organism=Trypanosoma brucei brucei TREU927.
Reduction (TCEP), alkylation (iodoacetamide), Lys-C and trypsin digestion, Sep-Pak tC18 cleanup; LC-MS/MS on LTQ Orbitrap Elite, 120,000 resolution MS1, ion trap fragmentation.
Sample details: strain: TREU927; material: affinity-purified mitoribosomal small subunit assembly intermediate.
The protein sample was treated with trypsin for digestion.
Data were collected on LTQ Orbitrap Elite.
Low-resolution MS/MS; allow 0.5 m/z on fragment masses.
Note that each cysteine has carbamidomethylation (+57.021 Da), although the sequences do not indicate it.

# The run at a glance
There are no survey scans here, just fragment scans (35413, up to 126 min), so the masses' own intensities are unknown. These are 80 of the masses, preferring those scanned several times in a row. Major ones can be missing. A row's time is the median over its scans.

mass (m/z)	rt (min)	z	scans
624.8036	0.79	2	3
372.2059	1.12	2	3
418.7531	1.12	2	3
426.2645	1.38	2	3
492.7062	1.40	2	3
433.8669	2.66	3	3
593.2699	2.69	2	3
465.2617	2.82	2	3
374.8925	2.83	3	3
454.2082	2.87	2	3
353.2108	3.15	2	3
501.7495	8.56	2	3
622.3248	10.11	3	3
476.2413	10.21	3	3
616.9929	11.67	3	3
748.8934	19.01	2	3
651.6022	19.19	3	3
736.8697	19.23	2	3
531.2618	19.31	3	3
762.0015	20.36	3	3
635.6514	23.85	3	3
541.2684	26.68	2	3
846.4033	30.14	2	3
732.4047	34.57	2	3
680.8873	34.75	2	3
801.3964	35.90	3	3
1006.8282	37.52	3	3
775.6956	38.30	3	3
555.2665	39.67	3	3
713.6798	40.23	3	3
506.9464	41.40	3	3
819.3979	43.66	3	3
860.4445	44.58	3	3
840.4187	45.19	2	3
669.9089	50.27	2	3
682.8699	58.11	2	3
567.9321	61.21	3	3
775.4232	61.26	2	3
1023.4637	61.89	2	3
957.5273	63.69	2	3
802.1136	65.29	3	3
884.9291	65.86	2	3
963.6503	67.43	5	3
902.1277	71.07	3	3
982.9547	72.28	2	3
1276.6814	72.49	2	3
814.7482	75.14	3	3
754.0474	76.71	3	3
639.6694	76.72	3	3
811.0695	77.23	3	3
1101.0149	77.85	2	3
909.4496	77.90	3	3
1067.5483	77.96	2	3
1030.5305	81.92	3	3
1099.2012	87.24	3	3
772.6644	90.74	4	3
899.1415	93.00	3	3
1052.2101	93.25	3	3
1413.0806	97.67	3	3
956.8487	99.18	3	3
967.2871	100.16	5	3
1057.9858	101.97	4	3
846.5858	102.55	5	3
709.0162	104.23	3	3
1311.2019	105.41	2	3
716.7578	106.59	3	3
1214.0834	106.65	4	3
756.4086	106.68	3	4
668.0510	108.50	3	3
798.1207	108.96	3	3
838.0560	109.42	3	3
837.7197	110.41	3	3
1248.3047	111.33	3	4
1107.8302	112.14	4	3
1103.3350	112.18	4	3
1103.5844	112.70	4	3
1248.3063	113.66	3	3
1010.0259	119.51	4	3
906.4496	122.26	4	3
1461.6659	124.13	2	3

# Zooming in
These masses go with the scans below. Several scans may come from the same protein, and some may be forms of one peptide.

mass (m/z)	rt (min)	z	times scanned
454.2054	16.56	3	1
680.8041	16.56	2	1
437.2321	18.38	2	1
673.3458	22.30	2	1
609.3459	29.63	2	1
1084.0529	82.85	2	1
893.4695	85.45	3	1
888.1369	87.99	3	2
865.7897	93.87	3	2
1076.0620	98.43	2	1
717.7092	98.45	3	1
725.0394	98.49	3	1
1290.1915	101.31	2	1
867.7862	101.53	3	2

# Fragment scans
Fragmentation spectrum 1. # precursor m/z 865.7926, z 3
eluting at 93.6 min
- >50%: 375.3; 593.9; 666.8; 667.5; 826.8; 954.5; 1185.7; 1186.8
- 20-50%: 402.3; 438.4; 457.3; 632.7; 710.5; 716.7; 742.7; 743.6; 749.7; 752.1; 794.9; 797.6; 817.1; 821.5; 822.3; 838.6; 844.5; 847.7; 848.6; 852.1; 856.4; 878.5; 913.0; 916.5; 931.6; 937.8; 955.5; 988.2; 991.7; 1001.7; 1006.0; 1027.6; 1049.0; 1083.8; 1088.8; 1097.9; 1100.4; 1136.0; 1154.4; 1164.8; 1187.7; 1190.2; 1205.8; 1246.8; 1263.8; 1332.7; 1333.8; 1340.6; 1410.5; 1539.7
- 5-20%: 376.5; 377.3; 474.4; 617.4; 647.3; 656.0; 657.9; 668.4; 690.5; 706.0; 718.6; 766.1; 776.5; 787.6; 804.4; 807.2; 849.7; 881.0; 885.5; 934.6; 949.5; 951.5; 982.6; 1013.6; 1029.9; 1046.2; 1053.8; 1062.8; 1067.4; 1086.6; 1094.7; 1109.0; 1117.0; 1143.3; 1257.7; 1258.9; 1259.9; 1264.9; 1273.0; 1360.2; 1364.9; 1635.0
Proposed sequence: YFSLSQLDPLVM(ox)PSCVVQLLAAK (probable, 90%)
Protein: Uncharacterized protein (25N14.160, Q586K1)
Peaks accounted for: y11 = 1185.7, b8 = 954.5, y12²⁺ = 666.8, y11 13C = 1186.8, y15²⁺ or b7-H2O = 821.5, b8 13C = 955.5, y7 = 742.7, y9 = 1001.7, b11 = 1263.8, b11²⁺ = 632.7, y13²⁺ = 716.7, b20²⁺ = 1154.4, b19²⁺ = 1097.9, y7 13C = 743.6, b10 = 1164.8, y4 = 402.3, y12 = 1332.7, y10 or b19-H2O²⁺ = 1088.8, b12²⁺ = 706.0, b11 13C = 1264.9, y21²⁺ = 1143.3

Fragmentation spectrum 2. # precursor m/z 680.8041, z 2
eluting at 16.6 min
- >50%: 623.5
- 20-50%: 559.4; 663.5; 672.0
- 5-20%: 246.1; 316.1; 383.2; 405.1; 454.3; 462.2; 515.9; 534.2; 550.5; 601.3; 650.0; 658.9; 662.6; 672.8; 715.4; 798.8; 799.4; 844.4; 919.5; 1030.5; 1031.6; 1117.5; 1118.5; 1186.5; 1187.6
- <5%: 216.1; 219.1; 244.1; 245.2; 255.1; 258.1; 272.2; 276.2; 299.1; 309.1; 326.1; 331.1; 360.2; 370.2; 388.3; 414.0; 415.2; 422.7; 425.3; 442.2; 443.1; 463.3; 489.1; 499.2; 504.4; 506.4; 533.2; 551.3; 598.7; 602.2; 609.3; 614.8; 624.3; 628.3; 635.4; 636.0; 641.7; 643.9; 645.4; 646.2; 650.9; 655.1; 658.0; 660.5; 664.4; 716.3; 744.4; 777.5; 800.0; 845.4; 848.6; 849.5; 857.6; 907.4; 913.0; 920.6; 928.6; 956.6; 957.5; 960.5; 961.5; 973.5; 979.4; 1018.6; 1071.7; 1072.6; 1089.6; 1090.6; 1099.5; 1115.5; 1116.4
Proposed sequence: GWSGEENFAHAR (secure, 99%)
Protein: Uncharacterized protein (25N14.160, Q586K1)
Peaks accounted for: p-H2O²⁺ = 672.0, y10²⁺ = 559.4, y7 = 844.4, y3 = 383.2, y4 = 454.3, y10 = 1117.5, y10-H2O²⁺ = 550.5, b11 = 1186.5, y6 = 715.4, y9²⁺ = 515.9, y9 = 1030.5, y5 = 601.3, b11 13C = 1187.6, y2 = 246.1, y9 13C = 1031.6, y10 13C = 1118.5, b2 = 244.1, y7 13C = 845.4, b10 = 1115.5, y6 13C = 716.3, y8 = 973.5, a2 = 216.1, y5 13C = 602.2, b8 = 907.4, b10 13C = 1116.4, y7²⁺ = 422.7, b6 = 646.2, a4 = 360.2, b4 = 388.3, a5 = 489.1, b9-NH3 = 961.5, b3 = 331.1

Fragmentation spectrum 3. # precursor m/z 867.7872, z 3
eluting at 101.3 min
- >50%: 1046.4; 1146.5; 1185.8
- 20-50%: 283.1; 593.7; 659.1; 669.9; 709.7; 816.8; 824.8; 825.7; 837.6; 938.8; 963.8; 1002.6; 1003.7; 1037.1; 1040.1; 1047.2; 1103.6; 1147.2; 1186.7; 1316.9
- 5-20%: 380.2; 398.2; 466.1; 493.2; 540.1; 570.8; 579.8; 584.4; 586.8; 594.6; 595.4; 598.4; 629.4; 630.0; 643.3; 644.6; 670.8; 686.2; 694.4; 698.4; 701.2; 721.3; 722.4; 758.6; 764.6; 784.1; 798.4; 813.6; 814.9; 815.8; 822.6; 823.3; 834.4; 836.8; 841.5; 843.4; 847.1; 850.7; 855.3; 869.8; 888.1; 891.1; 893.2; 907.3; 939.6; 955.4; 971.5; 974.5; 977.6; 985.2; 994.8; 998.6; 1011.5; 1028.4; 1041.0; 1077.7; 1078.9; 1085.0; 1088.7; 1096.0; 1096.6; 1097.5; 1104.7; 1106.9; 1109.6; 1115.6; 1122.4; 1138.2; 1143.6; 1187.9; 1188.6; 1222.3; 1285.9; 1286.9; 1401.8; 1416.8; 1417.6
Proposed sequence: YFSLSQLDPLVMPSCVVQLLAAK plus a sodium ion in place of a proton (+21.982 Da), site not determined (probable, 90%)
Protein: Uncharacterized protein (25N14.160, Q586K1)
Peaks accounted for: y11 = 1185.8, y19²⁺ = 1046.4, y21²⁺ = 1146.5, y17²⁺ = 938.8, y18²⁺ = 1002.6, y12²⁺ = 659.1, y11²⁺ = 593.7, y12 = 1316.9, b12 = 1416.8, y8 = 841.5, y15²⁺ = 813.6, b3 = 398.2, y10 = 1088.7, b5 = 598.4, b7-NH3 = 822.6, b3-H2O = 380.2

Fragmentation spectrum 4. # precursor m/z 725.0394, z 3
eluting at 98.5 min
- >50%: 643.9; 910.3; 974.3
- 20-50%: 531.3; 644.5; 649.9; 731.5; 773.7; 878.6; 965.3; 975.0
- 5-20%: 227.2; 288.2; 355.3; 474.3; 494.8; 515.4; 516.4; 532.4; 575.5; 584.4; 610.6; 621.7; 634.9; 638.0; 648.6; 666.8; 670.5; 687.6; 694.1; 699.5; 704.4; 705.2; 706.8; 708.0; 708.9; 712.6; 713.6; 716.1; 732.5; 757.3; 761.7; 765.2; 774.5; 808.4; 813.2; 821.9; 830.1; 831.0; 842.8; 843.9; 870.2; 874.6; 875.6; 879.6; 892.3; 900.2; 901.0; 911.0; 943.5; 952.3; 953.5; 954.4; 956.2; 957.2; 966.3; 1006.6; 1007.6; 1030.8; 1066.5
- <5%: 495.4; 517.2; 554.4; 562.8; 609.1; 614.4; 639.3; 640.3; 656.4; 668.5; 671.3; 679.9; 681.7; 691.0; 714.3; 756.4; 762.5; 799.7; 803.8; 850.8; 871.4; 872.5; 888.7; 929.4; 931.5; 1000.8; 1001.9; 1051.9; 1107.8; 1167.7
Proposed sequence: unidentified

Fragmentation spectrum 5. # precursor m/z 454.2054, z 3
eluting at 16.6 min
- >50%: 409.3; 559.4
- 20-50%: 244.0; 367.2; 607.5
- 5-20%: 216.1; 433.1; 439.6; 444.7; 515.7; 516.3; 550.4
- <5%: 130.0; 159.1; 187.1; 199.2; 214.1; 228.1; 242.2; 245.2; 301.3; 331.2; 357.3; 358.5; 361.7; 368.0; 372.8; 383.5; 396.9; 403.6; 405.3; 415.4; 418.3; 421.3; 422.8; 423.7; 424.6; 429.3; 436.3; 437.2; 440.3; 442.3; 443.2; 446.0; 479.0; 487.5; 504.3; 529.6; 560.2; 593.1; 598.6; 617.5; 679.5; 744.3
The same neutral mass as scan 2, at another charge and at about the same time. The peaks in common include scan 2's b2, b3, y7²⁺, y9²⁺ and y10²⁺.
Proposed sequence: GWSGEENFAHAR (secure, 99%)
Protein: Uncharacterized protein (25N14.160, Q586K1)
Peaks accounted for: y10²⁺ = 559.4, y10-H2O³⁺ = 367.2, b2 = 244.0, y9²⁺ = 515.7, y10-H2O²⁺ = 550.4, a2 = 216.1, y7²⁺ = 422.8, b3 = 331.2

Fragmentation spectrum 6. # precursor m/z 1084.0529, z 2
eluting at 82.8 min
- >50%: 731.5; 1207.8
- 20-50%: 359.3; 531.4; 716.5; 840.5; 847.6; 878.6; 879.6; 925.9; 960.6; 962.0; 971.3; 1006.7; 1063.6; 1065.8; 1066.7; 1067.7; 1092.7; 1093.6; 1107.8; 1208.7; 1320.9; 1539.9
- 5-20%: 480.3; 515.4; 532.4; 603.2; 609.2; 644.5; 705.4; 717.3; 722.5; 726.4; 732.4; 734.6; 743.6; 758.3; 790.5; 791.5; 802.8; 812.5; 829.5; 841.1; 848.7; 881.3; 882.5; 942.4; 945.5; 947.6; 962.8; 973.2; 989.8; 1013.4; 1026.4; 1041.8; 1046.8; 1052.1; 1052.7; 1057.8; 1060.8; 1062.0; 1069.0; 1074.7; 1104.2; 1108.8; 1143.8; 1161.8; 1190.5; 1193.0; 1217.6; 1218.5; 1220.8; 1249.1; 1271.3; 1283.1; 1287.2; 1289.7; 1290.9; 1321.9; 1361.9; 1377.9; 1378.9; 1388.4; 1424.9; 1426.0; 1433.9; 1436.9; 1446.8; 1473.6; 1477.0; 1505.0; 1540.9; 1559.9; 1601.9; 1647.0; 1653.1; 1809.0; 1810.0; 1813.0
Proposed sequence: LLQCLDGM(ox)LTQFSLGWLR (secure, 99%)
Protein: Uncharacterized protein (25N14.160, Q586K1)
Peaks accounted for: y6 = 731.5, y7 = 878.6, y9 = 1107.8, y4 = 531.4, y7 13C = 879.6, y8 = 1006.7, y13 = 1539.9, y16²⁺ = 971.3, y13 13C = 1540.9, y12 = 1424.9, b11 = 1289.7, b6 = 743.6, y5 = 644.5, y10 = 1220.8, b12 = 1436.9, y15 = 1813.0, y9 13C = 1108.8, y4 13C = 532.4, y6 13C = 732.4, b8 = 947.6, b4 = 515.4, y12 13C = 1426.0, b6-NH3 = 726.4, b11 13C = 1290.9

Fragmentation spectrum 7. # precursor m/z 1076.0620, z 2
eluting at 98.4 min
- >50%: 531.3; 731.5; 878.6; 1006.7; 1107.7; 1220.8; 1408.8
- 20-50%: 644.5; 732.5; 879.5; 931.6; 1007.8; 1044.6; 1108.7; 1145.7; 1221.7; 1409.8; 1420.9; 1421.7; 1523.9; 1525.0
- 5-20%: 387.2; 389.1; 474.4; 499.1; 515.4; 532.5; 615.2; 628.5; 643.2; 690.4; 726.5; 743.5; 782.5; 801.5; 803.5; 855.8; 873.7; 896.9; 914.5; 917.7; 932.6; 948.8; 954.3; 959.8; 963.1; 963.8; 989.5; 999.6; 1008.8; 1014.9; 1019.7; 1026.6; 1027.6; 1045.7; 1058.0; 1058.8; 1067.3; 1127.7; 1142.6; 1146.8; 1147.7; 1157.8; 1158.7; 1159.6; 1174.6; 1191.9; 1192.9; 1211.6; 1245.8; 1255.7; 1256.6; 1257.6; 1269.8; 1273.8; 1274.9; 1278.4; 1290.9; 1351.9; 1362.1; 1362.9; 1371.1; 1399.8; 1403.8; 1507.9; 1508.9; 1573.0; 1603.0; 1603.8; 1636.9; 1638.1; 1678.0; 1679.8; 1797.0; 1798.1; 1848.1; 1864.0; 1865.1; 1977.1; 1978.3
Against scan 6, this peptide measures about 15.98 Da lighter. The peaks in common include scan 6's b6, y4, y5, y6, y7, y8, y9 and y10. Shifted by that mass: that scan's b8 to 931.6, b11 to 1273.8, b12 to 1420.9, y12 to 1408.8, y13 to 1523.9.
Proposed sequence: LLQCLDGMLTQFSLGWLR (secure, 99%)
Protein: Uncharacterized protein (25N14.160, Q586K1)
Peaks accounted for: y9 = 1107.7, y6 = 731.5, y10 = 1220.8, y7 = 878.6, y8 = 1006.7, y12 = 1408.8, y4 = 531.3, y9 13C = 1108.7, b9 = 1044.6, y10 13C = 1221.7, y12 13C = 1409.8, y7 13C = 879.5, y13 = 1523.9, y5 = 644.5, y13 13C = 1525.0, y6 13C = 732.5, b8 = 931.6, b12 = 1420.9, y8 13C = 1007.8, b10 = 1145.7, b12 13C = 1421.7, b11 = 1273.8, y11 = 1351.9, b6 = 743.5, b10 13C = 1146.8, b9 13C = 1045.7, y3 = 474.4, y15 = 1797.0, b16 13C = 1865.1, y17²⁺ = 1019.7, b11-NH3 = 1256.6, b11-H2O = 1255.7, y16²⁺ = 963.1, b8 13C = 932.6, b11 13C = 1274.9, b16 = 1864.0, b7-H2O = 782.5, b8-NH3 = 914.5, b10-H2O = 1127.7, b17 = 1977.1, y14 13C = 1638.1, b9-H2O = 1026.6, b15 = 1678.0, b6-NH3 = 726.5, y14 = 1636.9, b12-NH3 = 1403.8, b13 = 1507.9, b4 = 515.4, b11-NH3 13C = 1257.6, p-H2O²⁺ = 1067.3, b5 = 628.5, y15 13C = 1798.1, a11 = 1245.8

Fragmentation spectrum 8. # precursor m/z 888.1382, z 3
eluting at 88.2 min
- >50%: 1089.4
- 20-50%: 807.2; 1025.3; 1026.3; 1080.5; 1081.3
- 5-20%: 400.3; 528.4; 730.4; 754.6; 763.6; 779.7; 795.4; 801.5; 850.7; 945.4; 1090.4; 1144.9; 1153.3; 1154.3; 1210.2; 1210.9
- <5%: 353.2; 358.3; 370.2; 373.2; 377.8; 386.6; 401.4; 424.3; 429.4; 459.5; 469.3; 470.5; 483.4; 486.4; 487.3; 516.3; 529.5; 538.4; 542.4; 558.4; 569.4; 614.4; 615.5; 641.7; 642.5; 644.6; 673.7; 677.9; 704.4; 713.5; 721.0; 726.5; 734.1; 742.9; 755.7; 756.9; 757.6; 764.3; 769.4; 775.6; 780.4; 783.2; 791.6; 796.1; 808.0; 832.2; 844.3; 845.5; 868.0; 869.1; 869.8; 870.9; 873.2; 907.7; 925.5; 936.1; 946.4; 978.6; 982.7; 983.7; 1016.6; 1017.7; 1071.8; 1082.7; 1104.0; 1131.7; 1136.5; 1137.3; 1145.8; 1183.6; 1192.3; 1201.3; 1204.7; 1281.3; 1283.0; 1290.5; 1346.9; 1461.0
Proposed sequence: LMLQQCDSEVIYTVLDLIKPQR (secure, 99%)
Protein: Uncharacterized protein (25N14.160, Q586K1)
Peaks accounted for: y18²⁺ = 1089.4, y17²⁺ = 1025.3, y20³⁺ = 807.2, y18-H2O²⁺ or y18-NH3²⁺ = 1080.5, y16²⁺ = 945.4, y19²⁺ = 1153.3, y6 = 754.6, y4 = 528.4, y3 = 400.3, y13²⁺ = 779.7, y11²⁺ = 673.7, b10 = 1204.7, b4 = 486.4, y14²⁺ = 844.3, b5 = 614.4, y4 13C = 529.5, y6 13C = 755.7, b4-NH3 = 469.3, y8 = 982.7, b5 13C = 615.5, y3 13C = 401.4

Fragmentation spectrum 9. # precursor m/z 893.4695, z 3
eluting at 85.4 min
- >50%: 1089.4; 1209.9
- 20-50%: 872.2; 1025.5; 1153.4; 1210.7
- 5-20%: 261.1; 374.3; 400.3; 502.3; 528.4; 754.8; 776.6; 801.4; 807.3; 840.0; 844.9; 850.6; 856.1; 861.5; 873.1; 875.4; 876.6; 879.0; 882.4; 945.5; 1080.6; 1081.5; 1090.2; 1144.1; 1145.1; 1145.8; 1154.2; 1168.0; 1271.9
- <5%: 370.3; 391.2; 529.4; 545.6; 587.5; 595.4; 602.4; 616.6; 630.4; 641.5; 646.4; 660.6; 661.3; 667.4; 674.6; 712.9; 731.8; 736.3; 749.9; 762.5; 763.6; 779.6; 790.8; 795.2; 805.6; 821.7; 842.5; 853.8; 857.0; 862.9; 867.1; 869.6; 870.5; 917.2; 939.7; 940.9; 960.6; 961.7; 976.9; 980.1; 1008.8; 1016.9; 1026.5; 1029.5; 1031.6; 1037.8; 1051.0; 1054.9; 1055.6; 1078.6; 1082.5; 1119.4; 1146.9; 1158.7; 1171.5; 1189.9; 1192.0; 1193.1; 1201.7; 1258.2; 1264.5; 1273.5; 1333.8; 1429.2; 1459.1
Against scan 8, the neutral mass is about 15.99 Da heavier. Recurring here: scan 8's y3, y4, y13²⁺, y17²⁺, y18²⁺ and y19²⁺. Moved by the same mass: scan 8's b4 to 502.3, b5 to 630.4.
Proposed sequence: LM(ox)LQQCDSEVIYTVLDLIKPQR (secure, 99%)
Protein: Uncharacterized protein (25N14.160, Q586K1)
Peaks accounted for: y20²⁺ = 1209.9, y18²⁺ = 1089.4, y19²⁺ = 1153.4, y17²⁺ = 1025.5, y15-NH3²⁺ or y15-H2O²⁺ = 879.0, y21³⁺ = 856.1, y3 = 400.3, b2 = 261.1, y4 = 528.4, b3 = 374.3, b4 = 502.3, y5 = 641.5, y13²⁺ = 779.6, b5 = 630.4, y7 = 869.6

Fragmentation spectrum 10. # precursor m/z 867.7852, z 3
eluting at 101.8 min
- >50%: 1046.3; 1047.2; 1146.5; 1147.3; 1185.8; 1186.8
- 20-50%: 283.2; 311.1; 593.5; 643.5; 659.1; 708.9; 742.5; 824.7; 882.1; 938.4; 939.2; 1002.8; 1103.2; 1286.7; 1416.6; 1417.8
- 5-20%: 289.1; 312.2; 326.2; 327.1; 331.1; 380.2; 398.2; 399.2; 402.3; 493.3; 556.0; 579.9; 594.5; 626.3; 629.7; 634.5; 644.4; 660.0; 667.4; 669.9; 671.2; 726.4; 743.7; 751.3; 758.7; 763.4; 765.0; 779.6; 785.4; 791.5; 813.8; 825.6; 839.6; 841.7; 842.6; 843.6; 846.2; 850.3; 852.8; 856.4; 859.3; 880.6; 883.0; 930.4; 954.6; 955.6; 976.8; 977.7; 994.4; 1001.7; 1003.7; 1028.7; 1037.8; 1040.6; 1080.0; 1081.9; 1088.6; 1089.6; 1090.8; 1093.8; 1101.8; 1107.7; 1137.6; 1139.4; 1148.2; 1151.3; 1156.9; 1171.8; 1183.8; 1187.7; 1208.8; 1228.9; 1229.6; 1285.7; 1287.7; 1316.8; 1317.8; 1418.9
The same precursor as scan 3. The peaks in common include scan 3's y11²⁺, y12, y12²⁺, y15²⁺, y17²⁺, y18²⁺, y19²⁺ and y21²⁺.
Proposed sequence: YFSLSQLDPLVMPSCVVQLLAAK with a sodium ion in place of a proton (+21.982 Da); the site is not settled (probable, 90%)
Protein: Uncharacterized protein (25N14.160, Q586K1)
Peaks accounted for: y19²⁺ = 1046.3, y11 = 1185.8, y21²⁺ = 1146.5, y11 13C = 1186.8, y11²⁺ = 593.5, y18²⁺ = 1002.8, y12²⁺ = 659.1, y6 or b11²⁺ = 643.5, y17²⁺ = 938.4, y7 = 742.5, y16²⁺ = 882.1, a2 = 283.2, b12 = 1416.6, b2 = 311.1, b12 13C = 1417.8, b11 = 1285.7, y15²⁺ = 813.8, b3-H2O = 380.2, y12 = 1316.8, b11-H2O²⁺ = 634.5, b6 = 726.4, y3 = 289.1, y8 = 841.7, y7 13C = 743.7, b16²⁺ or y17-NH3²⁺ = 930.4, b3 = 398.2, y10 = 1088.6, b4-H2O = 493.3, y9 = 1001.7, y14²⁺ = 765.0, b7 = 839.6, y4 = 402.3, b21-H2O²⁺ = 1183.8

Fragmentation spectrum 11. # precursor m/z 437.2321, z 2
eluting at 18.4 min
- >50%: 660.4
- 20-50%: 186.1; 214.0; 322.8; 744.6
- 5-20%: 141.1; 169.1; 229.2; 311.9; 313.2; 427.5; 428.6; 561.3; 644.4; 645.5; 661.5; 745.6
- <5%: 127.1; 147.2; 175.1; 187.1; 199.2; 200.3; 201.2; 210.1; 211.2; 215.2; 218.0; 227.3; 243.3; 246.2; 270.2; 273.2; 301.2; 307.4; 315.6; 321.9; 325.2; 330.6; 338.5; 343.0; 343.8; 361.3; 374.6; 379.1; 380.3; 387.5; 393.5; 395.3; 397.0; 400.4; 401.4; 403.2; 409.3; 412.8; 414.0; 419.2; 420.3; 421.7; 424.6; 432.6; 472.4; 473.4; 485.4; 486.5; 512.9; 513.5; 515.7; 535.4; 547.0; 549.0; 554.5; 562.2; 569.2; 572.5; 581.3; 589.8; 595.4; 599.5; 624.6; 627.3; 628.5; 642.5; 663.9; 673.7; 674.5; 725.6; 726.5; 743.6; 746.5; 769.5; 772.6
Proposed sequence: NVVEAWR (favoured, 80%); alternatively other (outside chance, 20%)
Protein: Uncharacterized protein (25N14.160, Q586K1), if the peptide is right
Peaks accounted for: y5 = 660.4, a2 = 186.1, b2 = 214.0, y4 = 561.3, y5 13C = 661.5, b3 = 313.2, y4 13C = 562.2, y1 = 175.1, y6²⁺ = 380.3, y2 = 361.3

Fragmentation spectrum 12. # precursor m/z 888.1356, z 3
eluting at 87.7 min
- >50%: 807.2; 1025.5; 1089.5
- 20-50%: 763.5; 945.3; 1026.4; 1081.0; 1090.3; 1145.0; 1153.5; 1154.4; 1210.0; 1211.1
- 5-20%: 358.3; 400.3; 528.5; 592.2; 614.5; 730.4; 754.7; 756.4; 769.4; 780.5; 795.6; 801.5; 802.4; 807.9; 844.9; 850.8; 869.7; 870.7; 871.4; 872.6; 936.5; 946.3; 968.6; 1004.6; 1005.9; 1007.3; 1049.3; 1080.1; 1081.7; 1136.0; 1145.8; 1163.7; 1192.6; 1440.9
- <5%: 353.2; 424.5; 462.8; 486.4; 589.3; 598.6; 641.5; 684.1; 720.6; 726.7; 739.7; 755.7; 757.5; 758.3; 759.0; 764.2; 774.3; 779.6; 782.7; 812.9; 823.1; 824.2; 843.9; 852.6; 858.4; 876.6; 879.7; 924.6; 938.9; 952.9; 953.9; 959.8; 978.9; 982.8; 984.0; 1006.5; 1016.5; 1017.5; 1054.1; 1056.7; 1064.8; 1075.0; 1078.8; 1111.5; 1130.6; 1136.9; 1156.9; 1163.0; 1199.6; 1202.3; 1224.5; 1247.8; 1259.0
Same precursor as scan 8. The peaks in common include that scan's y3, y4, y13²⁺, y16²⁺, y17²⁺, y18²⁺, y19²⁺ and y20³⁺.
Proposed sequence: LMLQQCDSEVIYTVLDLIKPQR (secure, 99%)
Protein: Uncharacterized protein (25N14.160, Q586K1)
Peaks accounted for: y18²⁺ = 1089.5, y17²⁺ = 1025.5, y20³⁺ = 807.2, y20²⁺ = 1210.0, y19²⁺ = 1153.5, y16²⁺ = 945.3, y19³⁺ = 769.4, y3 = 400.3, b6-H2O = 756.4, y18-H2O²⁺ = 1080.1, y4 = 528.5, b3 = 358.3, b7-H2O = 871.4, b6-H2O 13C = 757.5, b4 = 486.4, y5 = 641.5, y13²⁺ = 779.6, b6 = 774.3

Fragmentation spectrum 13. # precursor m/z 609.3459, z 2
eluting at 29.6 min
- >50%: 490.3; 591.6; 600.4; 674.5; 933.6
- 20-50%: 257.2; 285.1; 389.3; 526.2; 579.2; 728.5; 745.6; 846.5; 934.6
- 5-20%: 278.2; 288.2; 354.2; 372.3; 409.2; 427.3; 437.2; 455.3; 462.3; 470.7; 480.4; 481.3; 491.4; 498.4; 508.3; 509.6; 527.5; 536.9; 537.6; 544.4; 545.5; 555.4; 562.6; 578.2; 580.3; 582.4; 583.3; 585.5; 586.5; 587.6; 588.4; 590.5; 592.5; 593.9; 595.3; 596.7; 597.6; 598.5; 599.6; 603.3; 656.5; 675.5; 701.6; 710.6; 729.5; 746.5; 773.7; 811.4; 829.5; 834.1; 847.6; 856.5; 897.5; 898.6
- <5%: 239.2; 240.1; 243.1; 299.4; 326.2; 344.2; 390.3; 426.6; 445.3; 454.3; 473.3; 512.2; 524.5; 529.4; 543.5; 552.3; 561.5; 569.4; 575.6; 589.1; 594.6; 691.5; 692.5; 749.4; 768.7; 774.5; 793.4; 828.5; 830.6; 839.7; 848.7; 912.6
Proposed sequence: GAGVSTAALTTLR (secure, 99%)
Protein: Uncharacterized protein (25N14.160, Q586K1)
Peaks accounted for: y9 = 933.6, y6 = 674.5, y4 = 490.3, p-H2O²⁺ = 600.4, y7 = 745.6, a4 = 257.2, y8 = 846.5, y3 = 389.3, b4 = 285.1, y9 13C = 934.6, b9 = 728.5, y5 = 603.3, y6 13C = 675.5, b7 = 544.4, b9 13C = 729.5, b5 = 372.3, b10 = 829.5, y7 13C = 746.5, y4 13C = 491.4, b10-H2O = 811.4, b6-H2O = 455.3, y8 13C = 847.6, y2 = 288.2, b5-H2O = 354.2, y6-H2O = 656.5, a5 = 344.2, b11-H2O = 912.6, b10 13C = 830.6, y3 13C = 390.3, y8-H2O = 828.5

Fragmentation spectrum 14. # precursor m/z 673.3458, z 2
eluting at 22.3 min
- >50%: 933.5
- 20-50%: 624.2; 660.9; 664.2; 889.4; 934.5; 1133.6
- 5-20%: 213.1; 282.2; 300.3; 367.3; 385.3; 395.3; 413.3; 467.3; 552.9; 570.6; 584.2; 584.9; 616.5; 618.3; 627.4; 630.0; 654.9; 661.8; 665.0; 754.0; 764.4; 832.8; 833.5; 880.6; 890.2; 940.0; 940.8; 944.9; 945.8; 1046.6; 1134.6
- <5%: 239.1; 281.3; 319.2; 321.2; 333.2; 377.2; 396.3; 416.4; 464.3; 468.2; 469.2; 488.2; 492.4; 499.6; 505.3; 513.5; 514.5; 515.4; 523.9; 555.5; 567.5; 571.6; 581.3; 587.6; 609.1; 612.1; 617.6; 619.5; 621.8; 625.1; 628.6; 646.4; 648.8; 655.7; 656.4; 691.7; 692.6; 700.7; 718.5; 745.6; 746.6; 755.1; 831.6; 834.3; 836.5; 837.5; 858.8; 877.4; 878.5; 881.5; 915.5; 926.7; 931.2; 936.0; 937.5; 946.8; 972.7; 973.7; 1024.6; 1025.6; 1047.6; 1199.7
Proposed sequence: LVSLPETTGEGDK (secure, 99%)
Protein: Uncharacterized protein (25N14.160, Q586K1)
Peaks accounted for: y9 = 933.5, y11 = 1133.6, y9 13C = 934.5, p-H2O²⁺ = 664.2, b4-H2O = 395.3, b3-H2O = 282.2, y9²⁺ = 467.3, y11 13C = 1134.6, b3 = 300.3, y10 = 1046.6, b9-H2O = 880.6, b2 = 213.1, b4 = 413.3, a4 = 385.3, y8 = 836.5, b9-H2O 13C = 881.5, b5-H2O = 492.4, b4-H2O 13C = 396.3, y10 13C = 1047.6, y3 = 319.2, b12 = 1199.7, y9-H2O = 915.5, y5 = 505.3, y8 13C = 837.5

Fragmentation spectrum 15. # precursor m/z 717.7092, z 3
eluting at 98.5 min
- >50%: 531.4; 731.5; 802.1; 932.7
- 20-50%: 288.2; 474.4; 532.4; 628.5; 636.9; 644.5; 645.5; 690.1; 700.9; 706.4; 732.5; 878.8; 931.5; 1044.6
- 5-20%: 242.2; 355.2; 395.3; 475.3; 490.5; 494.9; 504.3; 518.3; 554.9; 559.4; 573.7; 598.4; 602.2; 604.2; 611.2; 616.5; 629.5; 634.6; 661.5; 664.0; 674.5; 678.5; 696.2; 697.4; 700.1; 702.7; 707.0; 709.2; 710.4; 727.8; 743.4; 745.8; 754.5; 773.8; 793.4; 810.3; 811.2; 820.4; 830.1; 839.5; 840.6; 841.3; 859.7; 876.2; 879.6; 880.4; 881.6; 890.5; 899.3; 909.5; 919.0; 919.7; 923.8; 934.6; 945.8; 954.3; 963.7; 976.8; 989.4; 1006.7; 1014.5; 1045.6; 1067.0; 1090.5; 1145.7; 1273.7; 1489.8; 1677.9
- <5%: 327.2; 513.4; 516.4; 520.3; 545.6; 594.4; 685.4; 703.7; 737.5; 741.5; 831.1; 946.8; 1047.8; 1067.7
Same neutral mass as scan 7, in a different charge state and at about the same time. The peaks in common include that scan's b11, b15, y3, y4, y5, y6, y7 and y8.
Proposed sequence: LLQCLDGMLTQFSLGWLR (secure, 99%)
Protein: Uncharacterized protein (25N14.160, Q586K1)
Peaks accounted for: y4 = 531.4, y6 = 731.5, b14-H2O²⁺ = 802.1, b16²⁺ = 932.7, y7 = 878.8, b9 = 1044.6, y3 = 474.4, y4 13C = 532.4, b8 = 931.5, y6 13C = 732.5, b5 or b11-H2O²⁺ = 628.5, y2 = 288.2, y5 = 644.5, b16-H2O²⁺ = 923.8, b15²⁺ = 839.5, b6 = 743.4, y15²⁺ = 899.3, y7 13C = 879.6, y10²⁺ = 611.2, y8 = 1006.7, b10²⁺ = 573.7, y3 13C = 475.3, b11 = 1273.7, b17²⁺ = 989.4, b9 13C = 1045.6, y12-H2O²⁺ = 696.2, b13²⁺ = 754.5, b10 = 1145.7, b15 = 1677.9, b3 = 355.2, y4-H2O = 513.4

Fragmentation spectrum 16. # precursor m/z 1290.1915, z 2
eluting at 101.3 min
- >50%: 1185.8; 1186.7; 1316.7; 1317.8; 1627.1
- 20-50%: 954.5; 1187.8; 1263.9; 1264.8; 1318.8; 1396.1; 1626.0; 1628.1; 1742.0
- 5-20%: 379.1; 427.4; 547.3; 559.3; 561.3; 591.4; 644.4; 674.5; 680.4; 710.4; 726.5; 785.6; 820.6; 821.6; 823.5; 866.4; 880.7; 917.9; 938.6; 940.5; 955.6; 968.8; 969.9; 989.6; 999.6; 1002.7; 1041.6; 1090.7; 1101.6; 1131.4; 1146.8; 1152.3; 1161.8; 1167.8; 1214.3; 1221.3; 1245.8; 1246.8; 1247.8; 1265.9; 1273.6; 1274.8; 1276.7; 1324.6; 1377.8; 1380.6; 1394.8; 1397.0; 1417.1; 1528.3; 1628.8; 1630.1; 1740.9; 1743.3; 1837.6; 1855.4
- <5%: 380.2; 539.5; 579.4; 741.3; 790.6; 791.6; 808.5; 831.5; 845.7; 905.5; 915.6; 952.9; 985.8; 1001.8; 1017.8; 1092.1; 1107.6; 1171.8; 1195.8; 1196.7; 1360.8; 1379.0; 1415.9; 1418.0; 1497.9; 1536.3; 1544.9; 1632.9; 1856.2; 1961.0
Relative to scan 1, the neutral mass is about 15.99 Da lighter. The peaks in common include that scan's b8, b11, y9 and y11. Shifted by that mass: scan 1's y12 to 1316.7.
Proposed sequence: YFSLSQLDPLVMPSCVVQLLAAK (probable, 90%)
Protein: Uncharacterized protein (25N14.160, Q586K1)
Peaks accounted for: y11 = 1185.8, y12 = 1316.7, y15 = 1626.0, b11 = 1263.9, b8 = 954.5, b11 13C = 1264.8, b12-NH3 = 1377.8, y16 = 1740.9, b12 = 1394.8, b8 13C = 955.6, y11-H2O = 1167.8, b10-H2O = 1146.8, b11-H2O = 1245.8, y8-H2O = 823.5, b11-H2O 13C = 1246.8, b6 = 726.5, y9 = 1001.8, y13 = 1415.9

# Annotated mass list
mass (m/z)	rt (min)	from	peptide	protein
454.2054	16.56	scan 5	GWSGEENFAHAR	25N14.160
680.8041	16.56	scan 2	GWSGEENFAHAR	25N14.160
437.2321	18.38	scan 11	NVVEAWR (uncertain)	25N14.160, if the peptide is right
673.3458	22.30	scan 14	LVSLPETTGEGDK	25N14.160
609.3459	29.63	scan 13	GAGVSTAALTTLR	25N14.160
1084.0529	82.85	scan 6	LLQCLDGM(ox)LTQFSLGWLR	25N14.160
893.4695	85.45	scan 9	LM(ox)LQQCDSEVIYTVLDLIKPQR	25N14.160
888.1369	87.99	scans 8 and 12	LMLQQCDSEVIYTVLDLIKPQR	25N14.160
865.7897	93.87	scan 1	YFSLSQLDPLVM(ox)PSCVVQLLAAK	25N14.160
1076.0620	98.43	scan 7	LLQCLDGMLTQFSLGWLR	25N14.160
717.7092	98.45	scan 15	LLQCLDGMLTQFSLGWLR	25N14.160
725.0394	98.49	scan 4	not assigned	-
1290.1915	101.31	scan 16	YFSLSQLDPLVMPSCVVQLLAAK	25N14.160
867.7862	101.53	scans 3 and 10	YFSLSQLDPLVMPSCVVQLLAAK and a sodium ion in place of a proton (+21.982 Da), position not fixed by the fragments	25N14.160

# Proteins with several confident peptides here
- Scans 1, 2, 3, 5, 6, 7, 8, 9, 10, 12, 13, 14, 15 and 16: 6 peptides of Uncharacterized protein (25N14.160, Q586K1). These scans cover residues 602-646, 671-682, 694-706 and 730-760 of its 1039 residues. Scan 11 may belong here too.